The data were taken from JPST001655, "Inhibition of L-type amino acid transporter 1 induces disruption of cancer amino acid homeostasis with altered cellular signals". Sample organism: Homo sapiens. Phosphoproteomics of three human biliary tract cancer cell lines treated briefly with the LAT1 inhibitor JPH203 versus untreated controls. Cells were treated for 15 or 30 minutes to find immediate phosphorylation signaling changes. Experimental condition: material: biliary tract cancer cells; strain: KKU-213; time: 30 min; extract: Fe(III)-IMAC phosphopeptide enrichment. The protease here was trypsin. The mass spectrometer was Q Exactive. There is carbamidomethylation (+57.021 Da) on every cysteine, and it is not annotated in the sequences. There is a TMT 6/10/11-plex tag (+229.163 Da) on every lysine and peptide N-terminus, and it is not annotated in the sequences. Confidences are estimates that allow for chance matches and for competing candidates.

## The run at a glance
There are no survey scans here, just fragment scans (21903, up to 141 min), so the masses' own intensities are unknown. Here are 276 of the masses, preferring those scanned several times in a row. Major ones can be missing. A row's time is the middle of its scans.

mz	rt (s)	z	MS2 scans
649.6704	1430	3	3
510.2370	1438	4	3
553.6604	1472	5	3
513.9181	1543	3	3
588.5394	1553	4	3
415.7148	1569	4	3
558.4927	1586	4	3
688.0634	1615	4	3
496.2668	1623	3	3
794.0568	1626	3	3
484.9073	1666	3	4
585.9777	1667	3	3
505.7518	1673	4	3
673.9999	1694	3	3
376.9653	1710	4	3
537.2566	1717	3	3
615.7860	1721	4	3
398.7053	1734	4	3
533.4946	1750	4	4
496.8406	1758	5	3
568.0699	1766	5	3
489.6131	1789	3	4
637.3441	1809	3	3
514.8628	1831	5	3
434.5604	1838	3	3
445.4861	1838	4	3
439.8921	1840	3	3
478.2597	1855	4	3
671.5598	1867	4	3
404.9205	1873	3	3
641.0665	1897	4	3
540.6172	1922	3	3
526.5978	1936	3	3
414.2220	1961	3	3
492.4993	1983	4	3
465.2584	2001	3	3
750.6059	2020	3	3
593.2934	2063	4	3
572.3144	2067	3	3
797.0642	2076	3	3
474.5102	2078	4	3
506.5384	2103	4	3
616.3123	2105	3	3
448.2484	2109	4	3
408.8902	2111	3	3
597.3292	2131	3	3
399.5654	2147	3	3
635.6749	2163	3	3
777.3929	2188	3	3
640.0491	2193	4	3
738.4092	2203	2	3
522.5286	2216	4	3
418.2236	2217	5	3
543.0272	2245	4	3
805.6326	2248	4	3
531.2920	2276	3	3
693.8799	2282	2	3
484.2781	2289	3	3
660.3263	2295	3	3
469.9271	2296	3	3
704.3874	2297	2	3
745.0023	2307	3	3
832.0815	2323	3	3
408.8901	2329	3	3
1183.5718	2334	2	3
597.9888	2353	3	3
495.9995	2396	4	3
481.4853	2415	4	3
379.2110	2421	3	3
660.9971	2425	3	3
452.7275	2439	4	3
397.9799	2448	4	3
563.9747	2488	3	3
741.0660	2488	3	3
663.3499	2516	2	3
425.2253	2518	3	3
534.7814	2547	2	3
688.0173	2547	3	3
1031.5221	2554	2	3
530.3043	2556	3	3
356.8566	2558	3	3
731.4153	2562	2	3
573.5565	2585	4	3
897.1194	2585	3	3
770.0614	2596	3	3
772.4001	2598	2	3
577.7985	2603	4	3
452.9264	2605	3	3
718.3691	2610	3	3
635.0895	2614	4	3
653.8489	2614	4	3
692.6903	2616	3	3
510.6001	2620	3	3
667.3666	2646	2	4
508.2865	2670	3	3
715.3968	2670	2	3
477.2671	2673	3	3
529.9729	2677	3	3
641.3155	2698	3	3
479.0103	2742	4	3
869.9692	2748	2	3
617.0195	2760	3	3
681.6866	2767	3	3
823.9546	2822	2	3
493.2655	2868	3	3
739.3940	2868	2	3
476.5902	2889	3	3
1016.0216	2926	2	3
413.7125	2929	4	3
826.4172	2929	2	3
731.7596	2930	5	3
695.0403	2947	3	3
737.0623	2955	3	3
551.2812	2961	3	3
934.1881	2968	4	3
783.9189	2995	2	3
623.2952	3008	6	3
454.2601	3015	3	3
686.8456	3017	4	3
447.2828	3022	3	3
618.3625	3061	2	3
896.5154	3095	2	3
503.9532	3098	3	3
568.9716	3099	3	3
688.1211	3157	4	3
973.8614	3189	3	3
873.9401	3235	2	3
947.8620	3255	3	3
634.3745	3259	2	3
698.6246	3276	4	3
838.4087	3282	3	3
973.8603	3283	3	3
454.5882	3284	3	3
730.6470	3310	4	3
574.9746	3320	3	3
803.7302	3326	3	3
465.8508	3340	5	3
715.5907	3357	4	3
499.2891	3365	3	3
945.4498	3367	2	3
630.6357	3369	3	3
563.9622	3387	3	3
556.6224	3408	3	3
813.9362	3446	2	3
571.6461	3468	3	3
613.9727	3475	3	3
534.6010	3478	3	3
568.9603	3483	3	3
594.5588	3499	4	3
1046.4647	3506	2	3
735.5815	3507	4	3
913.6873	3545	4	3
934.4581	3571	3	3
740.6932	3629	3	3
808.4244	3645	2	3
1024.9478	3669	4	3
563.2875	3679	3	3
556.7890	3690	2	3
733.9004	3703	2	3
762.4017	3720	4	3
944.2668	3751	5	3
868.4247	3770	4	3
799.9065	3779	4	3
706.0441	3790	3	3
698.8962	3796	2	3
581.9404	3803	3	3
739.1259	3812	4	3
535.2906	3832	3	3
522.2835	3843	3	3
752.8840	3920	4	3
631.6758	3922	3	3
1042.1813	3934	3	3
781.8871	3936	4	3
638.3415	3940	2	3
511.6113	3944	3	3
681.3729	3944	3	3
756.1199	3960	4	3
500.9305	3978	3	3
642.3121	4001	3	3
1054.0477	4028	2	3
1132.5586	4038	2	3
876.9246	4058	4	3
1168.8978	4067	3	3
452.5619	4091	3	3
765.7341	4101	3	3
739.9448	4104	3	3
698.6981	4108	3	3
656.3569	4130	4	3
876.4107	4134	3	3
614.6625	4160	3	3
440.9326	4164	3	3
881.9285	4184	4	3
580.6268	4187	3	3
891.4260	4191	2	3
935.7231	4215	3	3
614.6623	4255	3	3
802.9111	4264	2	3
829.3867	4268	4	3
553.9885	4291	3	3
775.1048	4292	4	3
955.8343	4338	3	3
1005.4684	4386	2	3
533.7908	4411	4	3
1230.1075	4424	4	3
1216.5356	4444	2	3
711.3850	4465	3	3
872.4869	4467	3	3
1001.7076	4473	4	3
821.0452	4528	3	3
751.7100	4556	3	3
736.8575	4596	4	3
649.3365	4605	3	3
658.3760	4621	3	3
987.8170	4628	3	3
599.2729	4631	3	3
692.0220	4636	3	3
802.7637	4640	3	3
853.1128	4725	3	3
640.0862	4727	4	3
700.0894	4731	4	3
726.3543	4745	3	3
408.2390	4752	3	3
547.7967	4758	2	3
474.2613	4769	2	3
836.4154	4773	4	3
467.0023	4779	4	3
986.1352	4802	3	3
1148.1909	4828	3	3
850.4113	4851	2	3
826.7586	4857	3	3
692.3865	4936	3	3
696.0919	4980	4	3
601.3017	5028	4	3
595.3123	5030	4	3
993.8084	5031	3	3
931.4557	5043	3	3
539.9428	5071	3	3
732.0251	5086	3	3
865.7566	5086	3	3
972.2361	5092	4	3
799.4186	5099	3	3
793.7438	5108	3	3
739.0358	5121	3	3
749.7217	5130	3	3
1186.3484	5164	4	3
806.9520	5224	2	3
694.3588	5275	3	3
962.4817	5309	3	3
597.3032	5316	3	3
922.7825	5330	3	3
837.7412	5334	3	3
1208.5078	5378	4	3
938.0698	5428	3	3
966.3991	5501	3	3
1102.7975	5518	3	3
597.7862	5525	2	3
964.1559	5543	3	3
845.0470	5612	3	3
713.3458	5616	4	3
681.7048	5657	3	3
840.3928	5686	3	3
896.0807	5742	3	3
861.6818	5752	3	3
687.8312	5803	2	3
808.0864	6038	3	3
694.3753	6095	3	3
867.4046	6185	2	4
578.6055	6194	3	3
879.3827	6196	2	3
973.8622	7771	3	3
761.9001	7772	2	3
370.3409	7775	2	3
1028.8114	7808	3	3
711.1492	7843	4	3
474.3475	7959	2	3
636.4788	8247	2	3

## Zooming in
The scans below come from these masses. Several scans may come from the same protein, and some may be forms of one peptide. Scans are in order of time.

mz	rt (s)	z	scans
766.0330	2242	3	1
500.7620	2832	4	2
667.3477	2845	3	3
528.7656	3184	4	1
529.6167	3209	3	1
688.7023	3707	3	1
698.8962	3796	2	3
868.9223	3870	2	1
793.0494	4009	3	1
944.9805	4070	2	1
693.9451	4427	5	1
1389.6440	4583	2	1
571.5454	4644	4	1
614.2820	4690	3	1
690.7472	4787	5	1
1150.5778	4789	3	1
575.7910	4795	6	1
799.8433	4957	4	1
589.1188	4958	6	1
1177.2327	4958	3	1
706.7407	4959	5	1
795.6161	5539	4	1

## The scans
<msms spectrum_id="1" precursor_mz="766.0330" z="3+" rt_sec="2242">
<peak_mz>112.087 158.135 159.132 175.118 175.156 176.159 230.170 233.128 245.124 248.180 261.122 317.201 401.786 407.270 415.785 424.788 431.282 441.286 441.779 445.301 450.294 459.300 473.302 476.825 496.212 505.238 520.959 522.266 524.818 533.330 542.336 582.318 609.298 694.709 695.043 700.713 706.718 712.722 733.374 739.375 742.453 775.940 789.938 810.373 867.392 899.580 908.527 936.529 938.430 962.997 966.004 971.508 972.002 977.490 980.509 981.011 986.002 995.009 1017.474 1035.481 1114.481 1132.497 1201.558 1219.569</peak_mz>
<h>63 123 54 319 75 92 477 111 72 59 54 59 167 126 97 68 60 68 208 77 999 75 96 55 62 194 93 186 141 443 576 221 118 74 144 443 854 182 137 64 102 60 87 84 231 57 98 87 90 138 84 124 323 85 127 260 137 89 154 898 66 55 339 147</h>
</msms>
Matched peaks: 112.087: R-NH3 immonium, 175.118: y1, 230.170: intact tag, 245.124: y2-NH3, 317.201: b1, 407.270: b3-NH3^2+, 415.785: b3^2+, 450.294: b4-H3PO4^2+, 473.302: b2, 505.238: y4-NH3, 522.266: y4, 582.318: b6-H3PO4^2+, 609.298: y5, 733.374: precursor-H3PO4^3+, 810.373: y8, 867.392: y9, 899.580: b4-H3PO4, 938.430: y10, 1017.474: y11-H2O, 1035.481: y11, 1201.558: y13-H3PO4
Matches:
1. SRKS(+79.97)PS(+79.97)PAGGGSSPYSR (0.99)
From: Cyclin-dependent kinase 13 (CDK13, Q14004)

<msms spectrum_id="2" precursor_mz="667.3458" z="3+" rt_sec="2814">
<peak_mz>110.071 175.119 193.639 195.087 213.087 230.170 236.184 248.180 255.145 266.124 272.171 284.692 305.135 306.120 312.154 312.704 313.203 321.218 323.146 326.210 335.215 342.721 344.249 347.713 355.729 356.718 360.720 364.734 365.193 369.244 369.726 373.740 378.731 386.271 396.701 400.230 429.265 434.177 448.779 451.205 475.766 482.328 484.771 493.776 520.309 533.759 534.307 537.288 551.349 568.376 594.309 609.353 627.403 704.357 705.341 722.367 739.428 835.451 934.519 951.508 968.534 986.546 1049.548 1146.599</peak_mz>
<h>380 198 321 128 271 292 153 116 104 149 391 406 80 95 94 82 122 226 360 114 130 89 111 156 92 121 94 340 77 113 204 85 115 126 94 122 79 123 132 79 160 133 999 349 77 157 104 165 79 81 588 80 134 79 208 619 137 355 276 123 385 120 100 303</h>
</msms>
Matched peaks: 110.071: H immonium, 175.119: y1, 193.639: b1^2+, 195.087: GH internal, 213.087: PD internal, 230.170: intact tag, 255.145: y2-NH3, 266.124: HQ internal, 272.171: y2, 284.692: b3-H3PO4^2+, 312.154: PDV internal, 323.146: QGH internal, 335.215: b4-H3PO4^2+, 378.731: b5-H3PO4^2+, 386.271: b1, 400.230: y3, 451.205: QGHQ internal, 482.328: b2-NH3, 484.771: b7-H3PO4^2+, 533.759: b7^2+, 534.307: b8-H3PO4^2+, 537.288: y4, 568.376: b3-H3PO4, 594.309: y5, 705.341: y6-NH3, 722.367: y6, 835.451: y7, 934.519: y8, 968.534: b7-H3PO4, 1049.548: y9, 1146.599: y10
Matches:
1. RLS(+79.97)TSPDVIQGHQPR (0.95)
From: Ubiquitin-conjugating enzyme E2 J1 (UBE2J1, Q9Y385)

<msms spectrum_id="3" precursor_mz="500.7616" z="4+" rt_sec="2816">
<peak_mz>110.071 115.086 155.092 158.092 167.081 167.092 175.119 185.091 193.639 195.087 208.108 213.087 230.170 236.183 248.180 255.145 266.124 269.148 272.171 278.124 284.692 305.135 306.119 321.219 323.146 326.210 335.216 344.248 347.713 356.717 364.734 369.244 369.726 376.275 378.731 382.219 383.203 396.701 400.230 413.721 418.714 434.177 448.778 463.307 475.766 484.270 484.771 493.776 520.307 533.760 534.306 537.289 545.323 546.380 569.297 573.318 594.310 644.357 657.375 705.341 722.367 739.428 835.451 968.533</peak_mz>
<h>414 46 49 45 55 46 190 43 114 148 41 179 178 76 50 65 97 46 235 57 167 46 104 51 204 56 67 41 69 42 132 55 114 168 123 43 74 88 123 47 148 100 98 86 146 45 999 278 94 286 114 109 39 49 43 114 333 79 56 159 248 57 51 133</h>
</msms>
Same neutral mass as scan 2, at another charge and at about the same time. Shared peaks include scan 2's b7^2+, y1, y2, y3, y4, y5, y6 and y7.
Matched peaks: 110.071: H immonium, 158.092: y1-NH3, 167.081: SP-H2O internal, 167.092: GH-CO internal, 175.119: y1, 185.091: SP internal, 193.639: b1^2+, 195.087: GH internal, 213.087: PD internal, 230.170: intact tag, 255.145: y2-NH3, 266.124: HQ internal, 269.148: y4^2+, 272.171: y2, 284.692: b3-H3PO4^2+, 323.146: QGH internal, 335.216: b4-H3PO4^2+, 378.731: b5-H3PO4^2+, 382.219: y3-H2O, 383.203: y3-NH3, 400.230: y3, 418.714: b5-H2O^2+, 484.771: b7-H3PO4^2+, 533.760: b7^2+, 534.306: b8-H3PO4^2+, 537.289: y4, 594.310: y5, 705.341: y6-NH3, 722.367: y6, 835.451: y7, 968.533: b7-H3PO4
Matches:
1. RLS(+79.97)TSPDVIQGHQPR (0.85)
2. RLST(+79.97)SPDVIQGHQPR (0.10)
From: Ubiquitin-conjugating enzyme E2 J1 (UBE2J1, Q9Y385)

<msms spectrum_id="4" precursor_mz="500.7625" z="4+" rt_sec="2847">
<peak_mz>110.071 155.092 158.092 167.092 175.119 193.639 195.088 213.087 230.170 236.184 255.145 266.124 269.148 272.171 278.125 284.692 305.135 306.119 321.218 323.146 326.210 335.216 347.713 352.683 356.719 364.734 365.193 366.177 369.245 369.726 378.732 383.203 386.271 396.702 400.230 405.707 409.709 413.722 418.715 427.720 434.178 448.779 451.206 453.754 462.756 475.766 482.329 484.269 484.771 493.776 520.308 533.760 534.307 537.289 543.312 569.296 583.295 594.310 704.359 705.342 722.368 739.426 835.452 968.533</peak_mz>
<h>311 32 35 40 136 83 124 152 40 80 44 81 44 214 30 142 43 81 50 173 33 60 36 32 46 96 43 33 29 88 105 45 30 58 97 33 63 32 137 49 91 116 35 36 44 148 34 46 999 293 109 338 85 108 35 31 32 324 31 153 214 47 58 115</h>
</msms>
The same precursor as scan 3. Shared peaks include scan 3's y1, y2, y3, y4, y4^2+, y5, y6 and y7.
Matched peaks: 110.071: H immonium, 158.092: y1-NH3, 167.092: GH-CO internal, 175.119: y1, 193.639: b1^2+, 195.088: GH internal, 213.087: PD internal, 230.170: intact tag, 255.145: y2-NH3, 266.124: HQ internal, 269.148: y4^2+, 272.171: y2, 284.692: b3-H3PO4^2+, 323.146: QGH internal, 335.216: b4-H3PO4^2+, 378.732: b5-H3PO4^2+, 383.203: y3-NH3, 386.271: b1, 400.230: y3, 418.715: b5-H2O^2+, 427.720: b5^2+, 451.206: QGHQ internal, 482.329: b2-NH3, 484.771: b7-H3PO4^2+, 533.760: b7^2+, 534.307: b8-H3PO4^2+, 537.289: y4, 583.295: b8^2+, 594.310: y5, 705.342: y6-NH3, 722.368: y6, 835.452: y7, 968.533: b7-H3PO4
Matches:
1. RLS(+79.97)TSPDVIQGHQPR (0.90)
2. RLST(+79.97)SPDVIQGHQPR (0.05)
From: Ubiquitin-conjugating enzyme E2 J1 (UBE2J1, Q9Y385)

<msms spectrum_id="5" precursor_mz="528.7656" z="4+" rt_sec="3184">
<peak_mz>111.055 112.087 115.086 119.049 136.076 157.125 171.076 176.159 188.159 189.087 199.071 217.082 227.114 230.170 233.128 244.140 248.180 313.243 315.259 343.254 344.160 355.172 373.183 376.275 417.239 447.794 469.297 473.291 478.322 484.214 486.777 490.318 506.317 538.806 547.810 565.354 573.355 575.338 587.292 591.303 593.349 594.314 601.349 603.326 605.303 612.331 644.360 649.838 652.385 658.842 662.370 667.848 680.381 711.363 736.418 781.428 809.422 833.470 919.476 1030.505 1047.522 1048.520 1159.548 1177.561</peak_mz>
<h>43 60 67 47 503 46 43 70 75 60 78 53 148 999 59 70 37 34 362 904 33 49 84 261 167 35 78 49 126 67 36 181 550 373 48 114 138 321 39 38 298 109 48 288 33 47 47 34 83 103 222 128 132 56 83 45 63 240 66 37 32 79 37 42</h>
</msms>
Matched peaks: 112.087: R-NH3 immonium, 136.076: Y immonium, 189.087: SE-CO internal, 199.071: SE-H2O internal, 217.082: SE internal, 230.170: intact tag, 244.140: SR internal, 315.259: a1, 343.254: b1, 355.172: ESR-H2O internal, 373.183: ESR internal, 376.275: y1, 417.239: y5-H3PO4^2+, 473.291: y2-NH3, 478.322: a2, 490.318: y2, 506.317: b2, 538.806: y7-H3PO4^2+, 565.354: a3, 573.355: y3-H3PO4, 575.338: b3-H2O, 591.303: b8^2+, 593.349: b3, 603.326: y8-H3PO4^2+, 652.385: a4, 662.370: b4-H2O, 667.848: y9-H3PO4^2+, 680.381: b4, 711.363: y10-H3PO4^2+, 736.418: y4-H3PO4, 781.428: a5, 809.422: b5, 833.470: y5-H3PO4
Matches:
1. LYSSEESRPYT(+79.97)NK (0.99)
From: Cyclin-dependent kinase 13 (CDK13, Q14004)

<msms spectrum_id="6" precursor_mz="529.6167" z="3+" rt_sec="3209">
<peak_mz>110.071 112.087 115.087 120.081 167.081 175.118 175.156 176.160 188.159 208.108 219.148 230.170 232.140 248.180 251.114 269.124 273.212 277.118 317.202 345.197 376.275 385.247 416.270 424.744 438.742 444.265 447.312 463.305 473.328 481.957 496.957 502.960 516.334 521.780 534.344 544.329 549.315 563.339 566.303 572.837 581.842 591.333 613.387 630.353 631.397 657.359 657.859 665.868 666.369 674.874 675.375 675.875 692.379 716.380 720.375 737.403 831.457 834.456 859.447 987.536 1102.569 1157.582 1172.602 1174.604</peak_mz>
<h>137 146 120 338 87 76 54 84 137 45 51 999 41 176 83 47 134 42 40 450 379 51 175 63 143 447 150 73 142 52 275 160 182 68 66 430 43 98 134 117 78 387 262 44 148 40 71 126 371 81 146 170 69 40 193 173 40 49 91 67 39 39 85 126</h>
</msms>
Matched peaks: 112.087: R-NH3 immonium, 120.081: F immonium, 230.170: intact tag, 277.118: FE internal, 317.202: a1, 345.197: b1, 376.275: y1, 385.247: y5-H3PO4^2+, 416.270: a2, 438.742: b5^2+, 444.265: b2, 447.312: y2, 496.957: precursor-H3PO4^3+, 516.334: y3-H3PO4, 521.780: b7-H3PO4^2+, 563.339: a3, 572.837: y8-H3PO4^2+, 591.333: b3, 613.387: y4-H3PO4, 692.379: a4, 720.375: b4, 859.447: b5-NH3
Matches:
1. DVFERPS(+79.97)AK (0.99)
From: Microfibrillar-associated protein 1 (MFAP1, P55081)

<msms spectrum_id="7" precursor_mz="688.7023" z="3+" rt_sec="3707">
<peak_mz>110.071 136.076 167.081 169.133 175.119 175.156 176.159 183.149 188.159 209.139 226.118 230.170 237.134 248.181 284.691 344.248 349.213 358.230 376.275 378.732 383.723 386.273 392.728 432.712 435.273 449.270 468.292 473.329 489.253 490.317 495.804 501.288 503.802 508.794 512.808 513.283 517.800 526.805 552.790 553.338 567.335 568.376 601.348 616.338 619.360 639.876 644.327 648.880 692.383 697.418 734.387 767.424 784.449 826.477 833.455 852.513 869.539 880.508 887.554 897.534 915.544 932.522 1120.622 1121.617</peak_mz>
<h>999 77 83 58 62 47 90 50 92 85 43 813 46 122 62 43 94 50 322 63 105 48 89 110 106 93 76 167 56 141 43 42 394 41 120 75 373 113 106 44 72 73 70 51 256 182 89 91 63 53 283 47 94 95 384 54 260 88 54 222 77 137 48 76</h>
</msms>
Matched peaks: 110.071: H immonium, 209.139: HV-CO internal, 230.170: intact tag, 237.134: HV internal, 284.691: b3-H3PO4^2+, 349.213: b4-H3PO4^2+, 376.275: y1, 386.273: b1, 392.728: b5-H3PO4^2+, 432.712: b5-H2O^2+, 449.270: b6-H3PO4^2+, 489.253: b6-H2O^2+, 490.317: y2, 517.800: b7-H3PO4^2+, 567.335: b8-H3PO4^2+, 568.376: b3-H3PO4, 601.348: y3-H2O, 619.360: y3, 697.418: b4-H3PO4, 734.387: y4, 784.449: b5-H3PO4, 833.455: y5, 897.534: b6-H3PO4, 932.522: y6
Matches:
1. RLS(+79.97)ESLHVVDENK (0.98)
From: Biorientation of chromosomes in cell division protein 1-like 1 (BOD1L1, Q8NFC6)

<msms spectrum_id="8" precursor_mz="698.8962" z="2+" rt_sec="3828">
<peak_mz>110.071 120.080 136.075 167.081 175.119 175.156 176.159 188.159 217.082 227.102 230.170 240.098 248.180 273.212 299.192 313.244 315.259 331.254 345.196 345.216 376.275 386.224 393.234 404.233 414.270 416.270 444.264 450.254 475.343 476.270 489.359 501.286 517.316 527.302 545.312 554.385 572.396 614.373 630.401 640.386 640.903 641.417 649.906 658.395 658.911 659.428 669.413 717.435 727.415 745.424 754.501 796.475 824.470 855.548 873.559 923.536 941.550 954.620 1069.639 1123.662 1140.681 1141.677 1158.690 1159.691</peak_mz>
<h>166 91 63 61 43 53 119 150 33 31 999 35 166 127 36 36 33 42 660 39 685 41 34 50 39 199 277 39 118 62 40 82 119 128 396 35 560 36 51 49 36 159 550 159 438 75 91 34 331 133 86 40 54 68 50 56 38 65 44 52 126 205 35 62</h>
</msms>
Matched peaks: 230.170: intact tag, 345.196: b1, 376.275: y1, 416.270: a2, 444.264: b2, 475.343: y2, 517.316: a3, 527.302: b3-H2O, 545.312: b3, 554.385: y3-H2O, 572.396: y3, 630.401: a4, 640.386: b4-H2O, 641.417: y4-H3PO4, 649.906: precursor-H3PO4^2+, 658.395: b4, 727.415: b5-H3PO4, 754.501: y5-H3PO4, 824.470: b6-H3PO4, 855.548: y6-H3PO4, 923.536: b7-H3PO4, 954.620: y7-H3PO4
Matches:
1. DVTLS(+79.97)PVK (0.99)
From: Biorientation of chromosomes in cell division protein 1-like 1 (BOD1L1, Q8NFC6)

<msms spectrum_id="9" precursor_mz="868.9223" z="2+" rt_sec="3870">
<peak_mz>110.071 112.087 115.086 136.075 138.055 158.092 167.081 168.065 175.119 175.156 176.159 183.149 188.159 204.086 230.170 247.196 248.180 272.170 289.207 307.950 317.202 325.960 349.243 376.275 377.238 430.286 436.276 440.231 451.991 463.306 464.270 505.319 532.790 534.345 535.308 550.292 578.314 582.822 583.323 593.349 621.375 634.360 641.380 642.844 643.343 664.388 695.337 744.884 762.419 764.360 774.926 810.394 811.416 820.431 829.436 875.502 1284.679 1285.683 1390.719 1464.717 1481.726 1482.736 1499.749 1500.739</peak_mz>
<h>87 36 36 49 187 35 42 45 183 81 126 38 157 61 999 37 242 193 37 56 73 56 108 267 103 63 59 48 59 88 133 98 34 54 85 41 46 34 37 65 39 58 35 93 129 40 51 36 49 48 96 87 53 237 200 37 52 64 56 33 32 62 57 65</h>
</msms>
Matched peaks: 230.170: intact tag, 349.243: a1, 376.275: y1, 377.238: b1, 436.276: a2, 464.270: b2, 505.319: y2, 535.308: b3, 634.360: y3, 695.337: b4, 762.419: y4, 764.360: b5-H3PO4, 875.502: y5
Matches:
1. FSACS(+79.97)LQEEK (0.99)
From: Hyccin (HYCC1, Q9BYI3)

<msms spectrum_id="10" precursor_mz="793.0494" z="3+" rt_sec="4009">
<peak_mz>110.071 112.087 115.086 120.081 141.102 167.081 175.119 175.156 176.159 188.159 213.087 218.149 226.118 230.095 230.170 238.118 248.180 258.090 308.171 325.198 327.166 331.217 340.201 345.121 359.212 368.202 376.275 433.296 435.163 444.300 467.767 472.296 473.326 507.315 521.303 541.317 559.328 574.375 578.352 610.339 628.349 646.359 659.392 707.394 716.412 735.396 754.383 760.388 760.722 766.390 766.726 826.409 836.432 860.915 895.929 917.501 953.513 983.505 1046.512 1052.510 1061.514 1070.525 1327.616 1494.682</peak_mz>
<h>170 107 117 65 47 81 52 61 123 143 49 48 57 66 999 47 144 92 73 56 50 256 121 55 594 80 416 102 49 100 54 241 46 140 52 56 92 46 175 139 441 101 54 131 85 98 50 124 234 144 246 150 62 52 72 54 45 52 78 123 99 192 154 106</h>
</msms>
Matched peaks: 112.087: R-NH3 immonium, 120.081: F immonium, 230.095: PC-CO internal, 230.170: intact tag, 258.090: PC internal, 325.198: PAR internal, 331.217: a1, 345.121: PCS internal, 359.212: b1, 376.275: y1, 444.300: a2, 472.296: b2, 507.315: y2, 541.317: b3-H2O, 559.328: b3, 578.352: y3, 628.349: b4-H3PO4, 707.394: y4, 760.388: precursor-H3PO4^3+, 760.722: precursor-H3PO4^3+ 13C, 826.409: y12^2+, 836.432: y5, 860.915: y13-H3PO4^2+, 983.505: y6, 1327.616: y9
Matches:
1. EISS(+79.97)PARPCSFEEAMK (0.95)
From: Nuclear factor of activated T-cells 5 (NFAT5, O94916)
Probable co-eluting peptide: GPHVDVSGPDIDIEGPEGK/3 at m/z 792.75, with 433.296: y2, 521.303: b3, 659.392: y4, 716.412: y5, 735.396: b5

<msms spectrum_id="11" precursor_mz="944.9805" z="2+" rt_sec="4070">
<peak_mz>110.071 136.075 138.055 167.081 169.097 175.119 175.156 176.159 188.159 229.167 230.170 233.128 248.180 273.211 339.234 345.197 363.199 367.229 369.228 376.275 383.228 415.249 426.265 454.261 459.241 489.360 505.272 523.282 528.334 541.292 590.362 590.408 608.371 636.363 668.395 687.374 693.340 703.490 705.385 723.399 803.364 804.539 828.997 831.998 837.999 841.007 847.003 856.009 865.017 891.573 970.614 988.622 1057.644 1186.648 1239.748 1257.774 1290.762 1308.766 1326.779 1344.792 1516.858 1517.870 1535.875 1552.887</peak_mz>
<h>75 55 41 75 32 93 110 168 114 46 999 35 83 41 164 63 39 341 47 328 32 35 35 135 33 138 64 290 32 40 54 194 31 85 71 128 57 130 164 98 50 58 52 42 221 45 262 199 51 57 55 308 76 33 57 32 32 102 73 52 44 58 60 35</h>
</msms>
Matched peaks: 110.071: H immonium, 230.170: intact tag, 339.234: a1, 367.229: b1, 376.275: y1, 426.265: a2, 454.261: b2, 489.360: y2, 523.282: b3-H3PO4, 590.408: y3, 636.363: b4-H3PO4, 703.490: y4, 803.364: b5-H3PO4, 804.539: y5, 891.573: y6, 970.614: y7-H2O, 988.622: y7, 1057.644: y8-H3PO4
Matches:
1. HSS(+79.97)IS(+79.97)PSTLTLK (0.90)
2. HS(+79.97)SIS(+79.97)PSTLTLK (0.10)
From: Cyclin-dependent kinase 13 (CDK13, Q14004)

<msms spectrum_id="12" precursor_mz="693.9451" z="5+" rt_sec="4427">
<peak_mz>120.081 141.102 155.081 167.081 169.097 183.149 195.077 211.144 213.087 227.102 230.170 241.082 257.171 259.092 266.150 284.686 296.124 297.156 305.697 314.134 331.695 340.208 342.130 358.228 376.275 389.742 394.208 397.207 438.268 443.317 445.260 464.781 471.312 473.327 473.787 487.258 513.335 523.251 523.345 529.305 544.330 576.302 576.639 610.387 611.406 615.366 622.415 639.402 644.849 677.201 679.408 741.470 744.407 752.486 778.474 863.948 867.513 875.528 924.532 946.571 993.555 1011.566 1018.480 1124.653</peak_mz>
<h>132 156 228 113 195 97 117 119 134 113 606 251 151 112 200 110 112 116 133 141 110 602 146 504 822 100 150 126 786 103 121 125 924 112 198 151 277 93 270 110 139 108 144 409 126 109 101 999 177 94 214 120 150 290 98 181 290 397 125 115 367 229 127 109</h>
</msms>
Matched peaks: 141.102: PA-CO internal, 155.081: GP internal, 169.097: PA internal, 183.149: LP-CO internal, 211.144: LP internal, 227.102: PE internal, 230.170: intact tag, 241.082: EE-H2O internal, 257.171: y2^2+, 259.092: EE internal, 266.150: PPA internal, 296.124: PES-H2O internal, 297.156: PAQ internal, 305.697: y3^2+, 314.134: PES internal, 340.208: y4-H3PO4^2+, 358.228: b1, 376.275: y1, 389.742: y5-H3PO4^2+, 394.208: PPAQ internal, 397.207: PALD internal, 438.268: y6-H3PO4^2+, 443.317: a2, 471.312: b2, 473.787: y7-H3PO4^2+, 487.258: y6^2+, 513.335: y2, 523.251: PPAQE internal, 610.387: y3, 611.406: a4, 639.402: b4, 679.408: y4-H3PO4, 752.486: b5, 778.474: y5-H3PO4, 863.948: y14-H3PO4^2+, 867.513: b6, 875.528: y6-H3PO4, 924.532: b7, 946.571: y7-H3PO4, 993.555: b8-H2O, 1011.566: b8, 1124.653: b9
Matches:
1. QLPALDGSLM(+15.99)GPESPPAQEEEAPVS(+79.97)PHK (0.99)
From: Protein KRI1 homolog (KRI1, Q8N9T8)

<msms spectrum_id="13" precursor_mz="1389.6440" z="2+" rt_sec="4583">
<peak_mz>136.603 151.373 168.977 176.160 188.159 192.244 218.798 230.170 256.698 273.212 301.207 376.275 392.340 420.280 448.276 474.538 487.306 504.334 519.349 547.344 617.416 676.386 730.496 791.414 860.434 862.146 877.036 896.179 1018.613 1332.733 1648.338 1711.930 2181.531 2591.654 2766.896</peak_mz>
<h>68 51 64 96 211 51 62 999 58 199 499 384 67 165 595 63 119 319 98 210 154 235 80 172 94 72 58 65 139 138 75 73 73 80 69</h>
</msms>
Matched peaks: 230.170: intact tag, 273.212: a1, 301.207: b1, 376.275: y1, 420.280: a2, 448.276: b2, 487.306: y2-NH3, 504.334: y2, 519.349: a3, 547.344: b3, 617.416: y3, 676.386: b4, 730.496: y4, 791.414: b5, 860.434: b6-H3PO4, 1018.613: y8, 1332.733: y12
Matches:
1. AFVEDS(+79.97)EDEDGAGEGGSSLLQK (0.99)
From: Protein KRI1 homolog (KRI1, Q8N9T8)

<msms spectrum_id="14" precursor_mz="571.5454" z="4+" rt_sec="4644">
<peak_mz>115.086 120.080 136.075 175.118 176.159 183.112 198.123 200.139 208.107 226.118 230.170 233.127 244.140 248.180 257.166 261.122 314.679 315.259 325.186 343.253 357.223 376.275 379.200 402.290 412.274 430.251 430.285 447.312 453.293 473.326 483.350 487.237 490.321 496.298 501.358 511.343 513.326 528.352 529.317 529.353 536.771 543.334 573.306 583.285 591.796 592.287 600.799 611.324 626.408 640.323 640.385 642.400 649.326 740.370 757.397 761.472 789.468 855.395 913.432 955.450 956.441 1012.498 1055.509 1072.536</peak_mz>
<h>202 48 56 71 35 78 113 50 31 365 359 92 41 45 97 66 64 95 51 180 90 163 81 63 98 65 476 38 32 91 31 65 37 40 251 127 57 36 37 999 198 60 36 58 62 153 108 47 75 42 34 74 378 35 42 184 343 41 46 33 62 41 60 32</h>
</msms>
Matched peaks: 136.075: Y immonium, 175.118: y1, 198.123: PQ-CO internal, 226.118: PQ internal, 230.170: intact tag, 233.127: PY-CO internal, 244.140: y2-H3PO4, 257.166: y4-H3PO4^2+, 261.122: PY internal, 314.679: y5-H3PO4^2+, 315.259: a1, 325.186: VPQ internal, 343.253: b1, 357.223: y3-H3PO4, 379.200: y6-H3PO4^2+, 402.290: a2, 412.274: b2-H2O, 430.285: b2, 487.237: y8-H3PO4^2+, 501.358: a3, 511.343: b3-H2O, 513.326: y4-H3PO4, 529.353: b3, 536.771: y9-H3PO4^2+, 600.799: y10-H3PO4^2+, 626.408: b4, 649.326: y11-H3PO4^2+, 757.397: y6-H3PO4, 761.472: a5, 789.468: b5, 1072.536: y9-H3PO4
Matches:
1. LSVPYVPQVTDEDRLS(+79.97)R (0.99)
From: Protein EFR3 homolog A (EFR3A, Q14156)

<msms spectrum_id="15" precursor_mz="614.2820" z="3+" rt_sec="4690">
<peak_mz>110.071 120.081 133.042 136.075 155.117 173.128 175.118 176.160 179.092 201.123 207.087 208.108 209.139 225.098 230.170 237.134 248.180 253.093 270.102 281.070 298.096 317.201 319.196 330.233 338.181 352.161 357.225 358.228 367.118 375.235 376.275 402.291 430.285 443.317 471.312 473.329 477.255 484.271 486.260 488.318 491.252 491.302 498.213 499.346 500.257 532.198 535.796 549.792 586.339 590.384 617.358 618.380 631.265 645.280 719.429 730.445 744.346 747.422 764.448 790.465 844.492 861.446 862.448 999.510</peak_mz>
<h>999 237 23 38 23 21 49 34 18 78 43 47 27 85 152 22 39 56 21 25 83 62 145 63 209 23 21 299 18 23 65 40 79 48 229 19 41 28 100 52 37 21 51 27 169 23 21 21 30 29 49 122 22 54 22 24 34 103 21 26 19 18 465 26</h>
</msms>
Matched peaks: 110.071: H immonium, 120.081: F immonium, 133.042: C(cam) immonium, 201.123: y2-H3PO4, 209.139: HV-CO internal, 225.098: DH-CO internal, 230.170: intact tag, 237.134: HV internal, 253.093: DH internal, 270.102: CH-CO internal, 298.096: CH internal, 330.233: a1, 338.181: y3-H3PO4, 352.161: DHV internal, 358.228: b1, 443.317: a2, 471.312: b2, 491.252: b6-H2O^2+, 498.213: y4-H3PO4, 500.257: b6^2+, 549.792: b7^2+, 590.384: a3, 618.380: b3, 645.280: y5-H3PO4, 719.429: a4, 744.346: y6-H3PO4, 747.422: b4, 862.448: b5, 999.510: b6
Matches:
1. QIFEDHVFCHS(+79.97)L (0.99)
From: Calcium-binding and coiled-coil domain-containing protein 2 (CALCOCO2, Q13137)

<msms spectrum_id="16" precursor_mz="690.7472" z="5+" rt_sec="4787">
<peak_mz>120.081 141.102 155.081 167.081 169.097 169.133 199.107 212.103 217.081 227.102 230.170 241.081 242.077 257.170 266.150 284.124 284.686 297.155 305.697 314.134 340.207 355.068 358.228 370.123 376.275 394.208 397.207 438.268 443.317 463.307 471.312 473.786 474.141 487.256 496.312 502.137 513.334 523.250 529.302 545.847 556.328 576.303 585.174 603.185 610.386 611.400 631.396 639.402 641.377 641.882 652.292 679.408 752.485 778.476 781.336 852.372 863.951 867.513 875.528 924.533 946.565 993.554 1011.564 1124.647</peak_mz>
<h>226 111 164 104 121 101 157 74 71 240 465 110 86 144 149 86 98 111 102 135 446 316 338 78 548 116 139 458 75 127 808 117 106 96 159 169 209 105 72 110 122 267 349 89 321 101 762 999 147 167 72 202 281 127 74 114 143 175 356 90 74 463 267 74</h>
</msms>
Relative to scan 12, the neutral mass is about 15.99 Da lighter. The peaks in common include scan 12's b8, b9, y1, y2, y2^2+, y3, y3^2+ and y6^2+.
Matched peaks: 141.102: PA-CO internal, 155.081: GP internal, 169.097: PA internal, 199.107: PE-CO internal, 217.081: ES internal, 227.102: PE internal, 230.170: intact tag, 257.170: y2^2+, 266.150: PPA internal, 284.124: GPE internal, 297.155: PAQ internal, 305.697: y3^2+, 314.134: PES internal, 340.207: y4-H3PO4^2+, 358.228: b1, 376.275: y1, 394.208: PPAQ internal, 397.207: PALD internal, 438.268: y6-H3PO4^2+, 443.317: a2, 471.312: b2, 473.786: y7-H3PO4^2+, 487.256: y6^2+, 496.312: y2-NH3, 513.334: y2, 523.250: PPAQE internal, 610.386: y3, 639.402: b4, 652.292: PPAQEE internal, 679.408: y4-H3PO4, 752.485: b5, 778.476: y5-H3PO4, 863.951: y14-H3PO4^2+, 867.513: b6, 875.528: y6-H3PO4, 924.533: b7, 946.565: y7-H3PO4, 993.554: b8-H2O, 1011.564: b8, 1124.647: b9
Matches:
1. QLPALDGSLMGPESPPAQEEEAPVS(+79.97)PHK (0.99)
From: Protein KRI1 homolog (KRI1, Q8N9T8)

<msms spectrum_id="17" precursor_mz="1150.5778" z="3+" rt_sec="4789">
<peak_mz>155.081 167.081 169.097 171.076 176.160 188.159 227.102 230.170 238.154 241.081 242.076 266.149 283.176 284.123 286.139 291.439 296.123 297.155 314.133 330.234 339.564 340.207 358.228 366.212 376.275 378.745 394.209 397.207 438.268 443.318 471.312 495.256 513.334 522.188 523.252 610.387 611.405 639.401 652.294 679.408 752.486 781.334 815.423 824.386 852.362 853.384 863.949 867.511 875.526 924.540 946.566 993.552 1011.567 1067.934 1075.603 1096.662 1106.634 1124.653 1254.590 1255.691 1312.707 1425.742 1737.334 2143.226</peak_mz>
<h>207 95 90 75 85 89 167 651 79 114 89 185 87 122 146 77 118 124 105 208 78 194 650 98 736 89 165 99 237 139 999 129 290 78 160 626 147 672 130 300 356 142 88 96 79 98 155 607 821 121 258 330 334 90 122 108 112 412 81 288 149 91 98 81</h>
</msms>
Same neutral mass as scan 16, in a different charge state and at about the same time. Recurring here: scan 16's b5, b6, b7, b8, b9, y1, y2 and y3.
Matched peaks: 155.081: GP internal, 169.097: PA internal, 227.102: PE internal, 230.170: intact tag, 266.149: PPA internal, 284.123: GPE internal, 286.139: LDG internal, 296.123: PES-H2O internal, 297.155: PAQ internal, 314.133: PES internal, 330.234: a1, 340.207: y4-H3PO4^2+, 358.228: b1, 376.275: y1, 394.209: PPAQ internal, 397.207: PALD internal, 438.268: y6-H3PO4^2+, 443.318: a2, 471.312: b2, 513.334: y2, 523.252: PPAQE internal, 610.387: y3, 611.405: a4, 639.401: b4, 652.294: PPAQEE internal, 679.408: y4-H3PO4, 752.486: b5, 815.423: y13-H3PO4^2+, 863.949: y14-H3PO4^2+, 867.511: b6, 875.526: y6-H3PO4, 924.540: b7, 946.566: y7-H3PO4, 993.552: b8-H2O, 1011.567: b8, 1075.603: y8-H3PO4, 1096.662: a9, 1106.634: b9-H2O, 1124.653: b9, 1254.590: y21-H2O^2+, 1255.691: b10, 1312.707: b11
Matches:
1. QLPALDGSLMGPESPPAQEEEAPVS(+79.97)PHK (0.99)
From: Protein KRI1 homolog (KRI1, Q8N9T8)

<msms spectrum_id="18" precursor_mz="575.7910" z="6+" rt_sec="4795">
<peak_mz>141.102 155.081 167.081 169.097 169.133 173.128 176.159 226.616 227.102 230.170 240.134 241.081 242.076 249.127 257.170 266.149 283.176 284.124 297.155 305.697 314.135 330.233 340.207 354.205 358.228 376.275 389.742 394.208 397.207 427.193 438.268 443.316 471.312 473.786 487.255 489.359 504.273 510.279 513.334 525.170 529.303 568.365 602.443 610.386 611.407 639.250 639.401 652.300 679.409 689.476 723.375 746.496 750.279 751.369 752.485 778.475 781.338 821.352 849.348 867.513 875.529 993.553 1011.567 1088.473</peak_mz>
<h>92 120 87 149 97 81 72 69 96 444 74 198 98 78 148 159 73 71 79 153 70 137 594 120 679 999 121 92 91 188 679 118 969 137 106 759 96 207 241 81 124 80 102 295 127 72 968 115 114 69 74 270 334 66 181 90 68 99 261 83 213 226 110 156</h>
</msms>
Same neutral mass as scan 16, at another charge and at about the same time. Shared peaks include scan 16's b6, b8, y1, y2, y2^2+, y3, y3^2+ and y6^2+.
Matched peaks: 141.102: PA-CO internal, 155.081: GP internal, 169.097: PA internal, 227.102: PE internal, 230.170: intact tag, 257.170: y2^2+, 266.149: PPA internal, 284.124: GPE internal, 297.155: PAQ internal, 305.697: y3^2+, 314.135: PES internal, 330.233: a1, 340.207: y4-H3PO4^2+, 358.228: b1, 376.275: y1, 389.742: y5-H3PO4^2+, 394.208: PPAQ internal, 397.207: PALD internal, 438.268: y6-H3PO4^2+, 443.316: a2, 471.312: b2, 473.786: y7-H3PO4^2+, 487.255: y6^2+, 513.334: y2, 568.365: b3, 610.386: y3, 611.407: a4, 639.401: b4, 679.409: y4-H3PO4, 752.485: b5, 778.475: y5-H3PO4, 867.513: b6, 875.529: y6-H3PO4, 993.553: b8-H2O, 1011.567: b8
Matches:
1. QLPALDGSLMGPESPPAQEEEAPVS(+79.97)PHK (0.99)
From: Protein KRI1 homolog (KRI1, Q8N9T8)

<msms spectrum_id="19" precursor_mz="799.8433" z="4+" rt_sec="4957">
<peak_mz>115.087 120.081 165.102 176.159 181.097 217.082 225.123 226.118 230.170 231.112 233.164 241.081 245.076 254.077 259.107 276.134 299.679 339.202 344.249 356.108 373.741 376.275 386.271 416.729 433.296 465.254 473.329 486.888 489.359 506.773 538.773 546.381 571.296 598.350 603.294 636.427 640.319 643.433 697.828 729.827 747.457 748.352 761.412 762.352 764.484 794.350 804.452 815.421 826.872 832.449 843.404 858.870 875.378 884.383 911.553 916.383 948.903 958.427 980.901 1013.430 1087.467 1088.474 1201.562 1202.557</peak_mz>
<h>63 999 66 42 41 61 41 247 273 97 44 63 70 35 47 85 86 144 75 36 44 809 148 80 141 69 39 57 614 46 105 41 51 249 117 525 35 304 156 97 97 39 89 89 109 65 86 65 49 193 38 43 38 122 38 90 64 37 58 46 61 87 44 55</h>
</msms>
Matched peaks: 120.081: F immonium, 217.082: DE-CO internal, 230.170: intact tag, 245.076: DE internal, 276.134: FQ internal, 299.679: b3^2+, 376.275: y1, 386.271: b1, 416.729: b5^2+, 465.254: b6^2+, 489.359: y2, 538.773: b7^2+, 598.350: b3, 603.294: b8^2+, 636.427: y3, 747.457: y4-NH3, 761.412: b4, 764.484: y4, 804.452: a5, 815.421: b5-NH3, 832.449: b5, 911.553: y5
Matches:
1. RPDYAPM(+15.99)ES(+79.97)S(+79.97)DEEDEEFQFIK (0.99)
From: Microfibrillar-associated protein 1 (MFAP1, P55081)

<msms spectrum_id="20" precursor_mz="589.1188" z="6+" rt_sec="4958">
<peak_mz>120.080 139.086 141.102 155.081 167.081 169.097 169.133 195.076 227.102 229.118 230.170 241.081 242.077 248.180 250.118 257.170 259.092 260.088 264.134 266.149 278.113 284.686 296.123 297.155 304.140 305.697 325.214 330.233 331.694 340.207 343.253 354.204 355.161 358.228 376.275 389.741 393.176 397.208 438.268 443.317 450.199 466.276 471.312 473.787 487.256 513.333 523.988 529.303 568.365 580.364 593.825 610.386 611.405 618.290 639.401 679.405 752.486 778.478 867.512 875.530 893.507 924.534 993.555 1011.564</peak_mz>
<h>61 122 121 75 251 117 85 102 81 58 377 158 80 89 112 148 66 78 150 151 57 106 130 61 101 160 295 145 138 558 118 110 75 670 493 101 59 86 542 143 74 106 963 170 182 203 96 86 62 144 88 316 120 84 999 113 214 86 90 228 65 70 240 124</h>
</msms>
Compared with scan 17, this peptide measures about 79.96 Da heavier. Shared peaks include that scan's b4, b5, b6, b7, b8, y1, y2 and y3.
Matched peaks: 141.102: PA-CO internal, 155.081: GP internal, 169.097: PA internal, 227.102: PE internal, 229.118: LD internal, 230.170: intact tag, 241.081: EE-H2O internal, 242.077: DGS-H2O internal, 257.170: y2^2+, 259.092: EE internal, 260.088: DGS internal, 266.149: PPA internal, 297.155: PAQ internal, 305.697: y3^2+, 330.233: a1, 340.207: y4-H3PO4^2+, 358.228: b1, 376.275: y1, 389.741: y5-H3PO4^2+, 397.208: PALD internal, 438.268: y6-H3PO4^2+, 443.317: a2, 471.312: b2, 473.787: y7-H3PO4^2+, 487.256: y6^2+, 513.333: y2, 568.365: b3, 610.386: y3, 611.405: a4, 639.401: b4, 679.405: y4-H3PO4, 752.486: b5, 778.478: y5-H3PO4, 867.512: b6, 875.530: y6-H3PO4, 924.534: b7, 993.555: b8-H2O, 1011.564: b8
Matches:
1. QLPALDGSLMGPES(+79.97)PPAQEEEAPVS(+79.97)PHK (0.95)
From: Protein KRI1 homolog (KRI1, Q8N9T8)

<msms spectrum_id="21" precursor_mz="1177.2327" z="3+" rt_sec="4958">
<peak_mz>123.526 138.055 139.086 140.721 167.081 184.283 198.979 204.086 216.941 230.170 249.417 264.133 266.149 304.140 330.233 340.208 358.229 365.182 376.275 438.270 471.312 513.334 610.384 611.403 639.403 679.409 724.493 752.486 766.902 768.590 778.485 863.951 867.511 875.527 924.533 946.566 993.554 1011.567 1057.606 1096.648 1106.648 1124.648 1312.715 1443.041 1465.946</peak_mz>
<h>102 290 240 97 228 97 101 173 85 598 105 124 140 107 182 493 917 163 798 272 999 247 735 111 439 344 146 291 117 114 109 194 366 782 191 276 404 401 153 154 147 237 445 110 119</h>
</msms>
The same neutral mass as scan 20, in a different charge state and at about the same time. Recurring here: that scan's b4, b5, b6, b7, b8, y1, y2 and y3.
Matched peaks: 230.170: intact tag, 266.149: PPA internal, 330.233: a1, 340.208: y4-H3PO4^2+, 358.229: b1, 376.275: y1, 438.270: y6-H3PO4^2+, 471.312: b2, 513.334: y2, 610.384: y3, 611.403: a4, 639.403: b4, 679.409: y4-H3PO4, 724.493: a5, 752.486: b5, 766.902: y12-H3PO4^2+, 863.951: y14-H3PO4^2+, 867.511: b6, 875.527: y6-H3PO4, 924.533: b7, 946.566: y7-H3PO4, 993.554: b8-H2O, 1011.567: b8, 1096.648: a9, 1106.648: b9-H2O, 1124.648: b9, 1312.715: b11
Matches:
1. QLPALDGSLMGPES(+79.97)PPAQEEEAPVS(+79.97)PHK (0.99)
From: Protein KRI1 homolog (KRI1, Q8N9T8)

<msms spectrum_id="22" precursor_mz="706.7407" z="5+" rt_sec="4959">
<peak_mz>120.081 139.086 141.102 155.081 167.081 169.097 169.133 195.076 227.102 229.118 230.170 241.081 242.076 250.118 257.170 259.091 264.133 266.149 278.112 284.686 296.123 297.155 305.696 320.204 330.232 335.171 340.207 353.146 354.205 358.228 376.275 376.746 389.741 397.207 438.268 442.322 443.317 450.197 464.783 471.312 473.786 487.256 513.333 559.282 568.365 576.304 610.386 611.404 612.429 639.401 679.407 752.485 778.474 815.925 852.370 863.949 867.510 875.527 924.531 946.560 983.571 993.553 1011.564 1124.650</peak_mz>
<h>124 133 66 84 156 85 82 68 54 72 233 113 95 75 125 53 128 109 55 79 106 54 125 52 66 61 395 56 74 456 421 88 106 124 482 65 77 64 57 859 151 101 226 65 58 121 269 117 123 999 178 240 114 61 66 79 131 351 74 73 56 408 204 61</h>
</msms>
The same neutral mass as scan 20, in a different charge state and at about the same time. Recurring here: that scan's b7, b8, y1, y2, y2^2+, y3, y3^2+ and y6^2+.
Matched peaks: 141.102: PA-CO internal, 155.081: GP internal, 169.097: PA internal, 227.102: PE internal, 229.118: LD internal, 230.170: intact tag, 241.081: EE-H2O internal, 257.170: y2^2+, 259.091: EE internal, 266.149: PPA internal, 297.155: PAQ internal, 305.696: y3^2+, 330.232: a1, 340.207: y4-H3PO4^2+, 358.228: b1, 376.275: y1, 389.741: y5-H3PO4^2+, 397.207: PALD internal, 438.268: y6-H3PO4^2+, 443.317: a2, 471.312: b2, 473.786: y7-H3PO4^2+, 487.256: y6^2+, 513.333: y2, 568.365: b3, 610.386: y3, 611.404: a4, 639.401: b4, 679.407: y4-H3PO4, 752.485: b5, 778.474: y5-H3PO4, 863.949: y14-H3PO4^2+, 867.510: b6, 875.527: y6-H3PO4, 924.531: b7, 946.560: y7-H3PO4, 983.571: a8, 993.553: b8-H2O, 1011.564: b8, 1124.650: b9
Matches:
1. QLPALDGSLMGPES(+79.97)PPAQEEEAPVS(+79.97)PHK (0.99)
From: Protein KRI1 homolog (KRI1, Q8N9T8)

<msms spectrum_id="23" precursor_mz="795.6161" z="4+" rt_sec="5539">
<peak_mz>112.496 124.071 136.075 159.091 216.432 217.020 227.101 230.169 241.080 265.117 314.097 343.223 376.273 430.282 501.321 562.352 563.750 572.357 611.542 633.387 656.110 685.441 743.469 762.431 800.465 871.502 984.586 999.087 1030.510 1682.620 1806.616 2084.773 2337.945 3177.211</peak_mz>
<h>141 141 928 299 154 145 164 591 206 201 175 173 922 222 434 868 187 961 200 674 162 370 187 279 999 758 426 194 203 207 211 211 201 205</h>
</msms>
Matched peaks: 136.075: Y immonium, 159.091: W immonium, 230.169: intact tag, 376.273: y1, 430.282: b2, 501.321: b3, 562.352: y2, 572.357: b4, 633.387: y3, 685.441: b5, 762.431: y4, 800.465: b6, 871.502: b7, 984.586: b8
Matches:
1. SLAALDALNT(+79.97)DDENDEEEYEAWK (0.65)
2. SLAALDALNTDDENDEEEY(+79.97)EAWK (0.30)
From: Microfibrillar-associated protein 1 (MFAP1, P55081)

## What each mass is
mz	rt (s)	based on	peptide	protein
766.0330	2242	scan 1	SRKS(+79.97)PS(+79.97)PAGGGSSPYSR	CDK13
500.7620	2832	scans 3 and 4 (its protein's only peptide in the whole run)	RLS(+79.97)TSPDVIQGHQPR (site uncertain)	UBE2J1 (rests on one peptide)
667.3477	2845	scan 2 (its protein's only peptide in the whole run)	RLS(+79.97)TSPDVIQGHQPR	UBE2J1 (rests on one peptide)
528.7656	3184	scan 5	LYSSEESRPYT(+79.97)NK	CDK13
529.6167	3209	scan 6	DVFERPS(+79.97)AK	MFAP1
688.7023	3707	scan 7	RLS(+79.97)ESLHVVDENK	BOD1L1
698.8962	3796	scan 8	DVTLS(+79.97)PVK	BOD1L1
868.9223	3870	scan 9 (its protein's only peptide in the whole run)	FSACS(+79.97)LQEEK	HYCC1 (rests on one peptide)
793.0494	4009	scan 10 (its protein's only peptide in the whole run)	EISS(+79.97)PARPCSFEEAMK	NFAT5 (rests on one peptide)
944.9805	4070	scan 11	HSS(+79.97)IS(+79.97)PSTLTLK (site uncertain)	CDK13
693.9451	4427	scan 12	QLPALDGSLM(+15.99)GPESPPAQEEEAPVS(+79.97)PHK	KRI1
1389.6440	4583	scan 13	AFVEDS(+79.97)EDEDGAGEGGSSLLQK	KRI1
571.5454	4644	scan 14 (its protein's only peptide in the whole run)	LSVPYVPQVTDEDRLS(+79.97)R	EFR3A (rests on one peptide)
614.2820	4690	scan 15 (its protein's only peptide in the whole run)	QIFEDHVFCHS(+79.97)L	CALCOCO2 (rests on one peptide)
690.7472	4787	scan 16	QLPALDGSLMGPESPPAQEEEAPVS(+79.97)PHK	KRI1
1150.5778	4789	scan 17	QLPALDGSLMGPESPPAQEEEAPVS(+79.97)PHK	KRI1
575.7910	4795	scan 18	QLPALDGSLMGPESPPAQEEEAPVS(+79.97)PHK	KRI1
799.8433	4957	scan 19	RPDYAPM(+15.99)ES(+79.97)S(+79.97)DEEDEEFQFIK	MFAP1
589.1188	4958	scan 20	QLPALDGSLMGPES(+79.97)PPAQEEEAPVS(+79.97)PHK	KRI1
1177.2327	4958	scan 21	QLPALDGSLMGPES(+79.97)PPAQEEEAPVS(+79.97)PHK	KRI1
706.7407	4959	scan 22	QLPALDGSLMGPES(+79.97)PPAQEEEAPVS(+79.97)PHK	KRI1
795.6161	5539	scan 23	SLAALDALNT(+79.97)DDENDEEEYEAWK (site uncertain)	MFAP1

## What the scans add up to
- Scans 1, 5 and 11: 3 peptides of Cyclin-dependent kinase 13 (CDK13, Q14004). These scans cover residues 337-353, 435-446 and 861-873 of its 1512 residues.
- Scans 6, 19 and 23: 3 peptides of Microfibrillar-associated protein 1 (MFAP1, P55081). These scans cover residues 44-64, 258-280 and 426-434 of its 439 residues.
- Scans 7 and 8: 2 peptides of Biorientation of chromosomes in cell division protein 1-like 1 (BOD1L1, Q8NFC6). These scans cover residues 633-645 and 1527-1534 of its 3051 residues.
- Scans 12, 13, 16, 17, 18, 20, 21 and 22: 2 peptides of Protein KRI1 homolog (KRI1, Q8N9T8). These scans cover residues 166-187 and 615-642 of its 703 residues.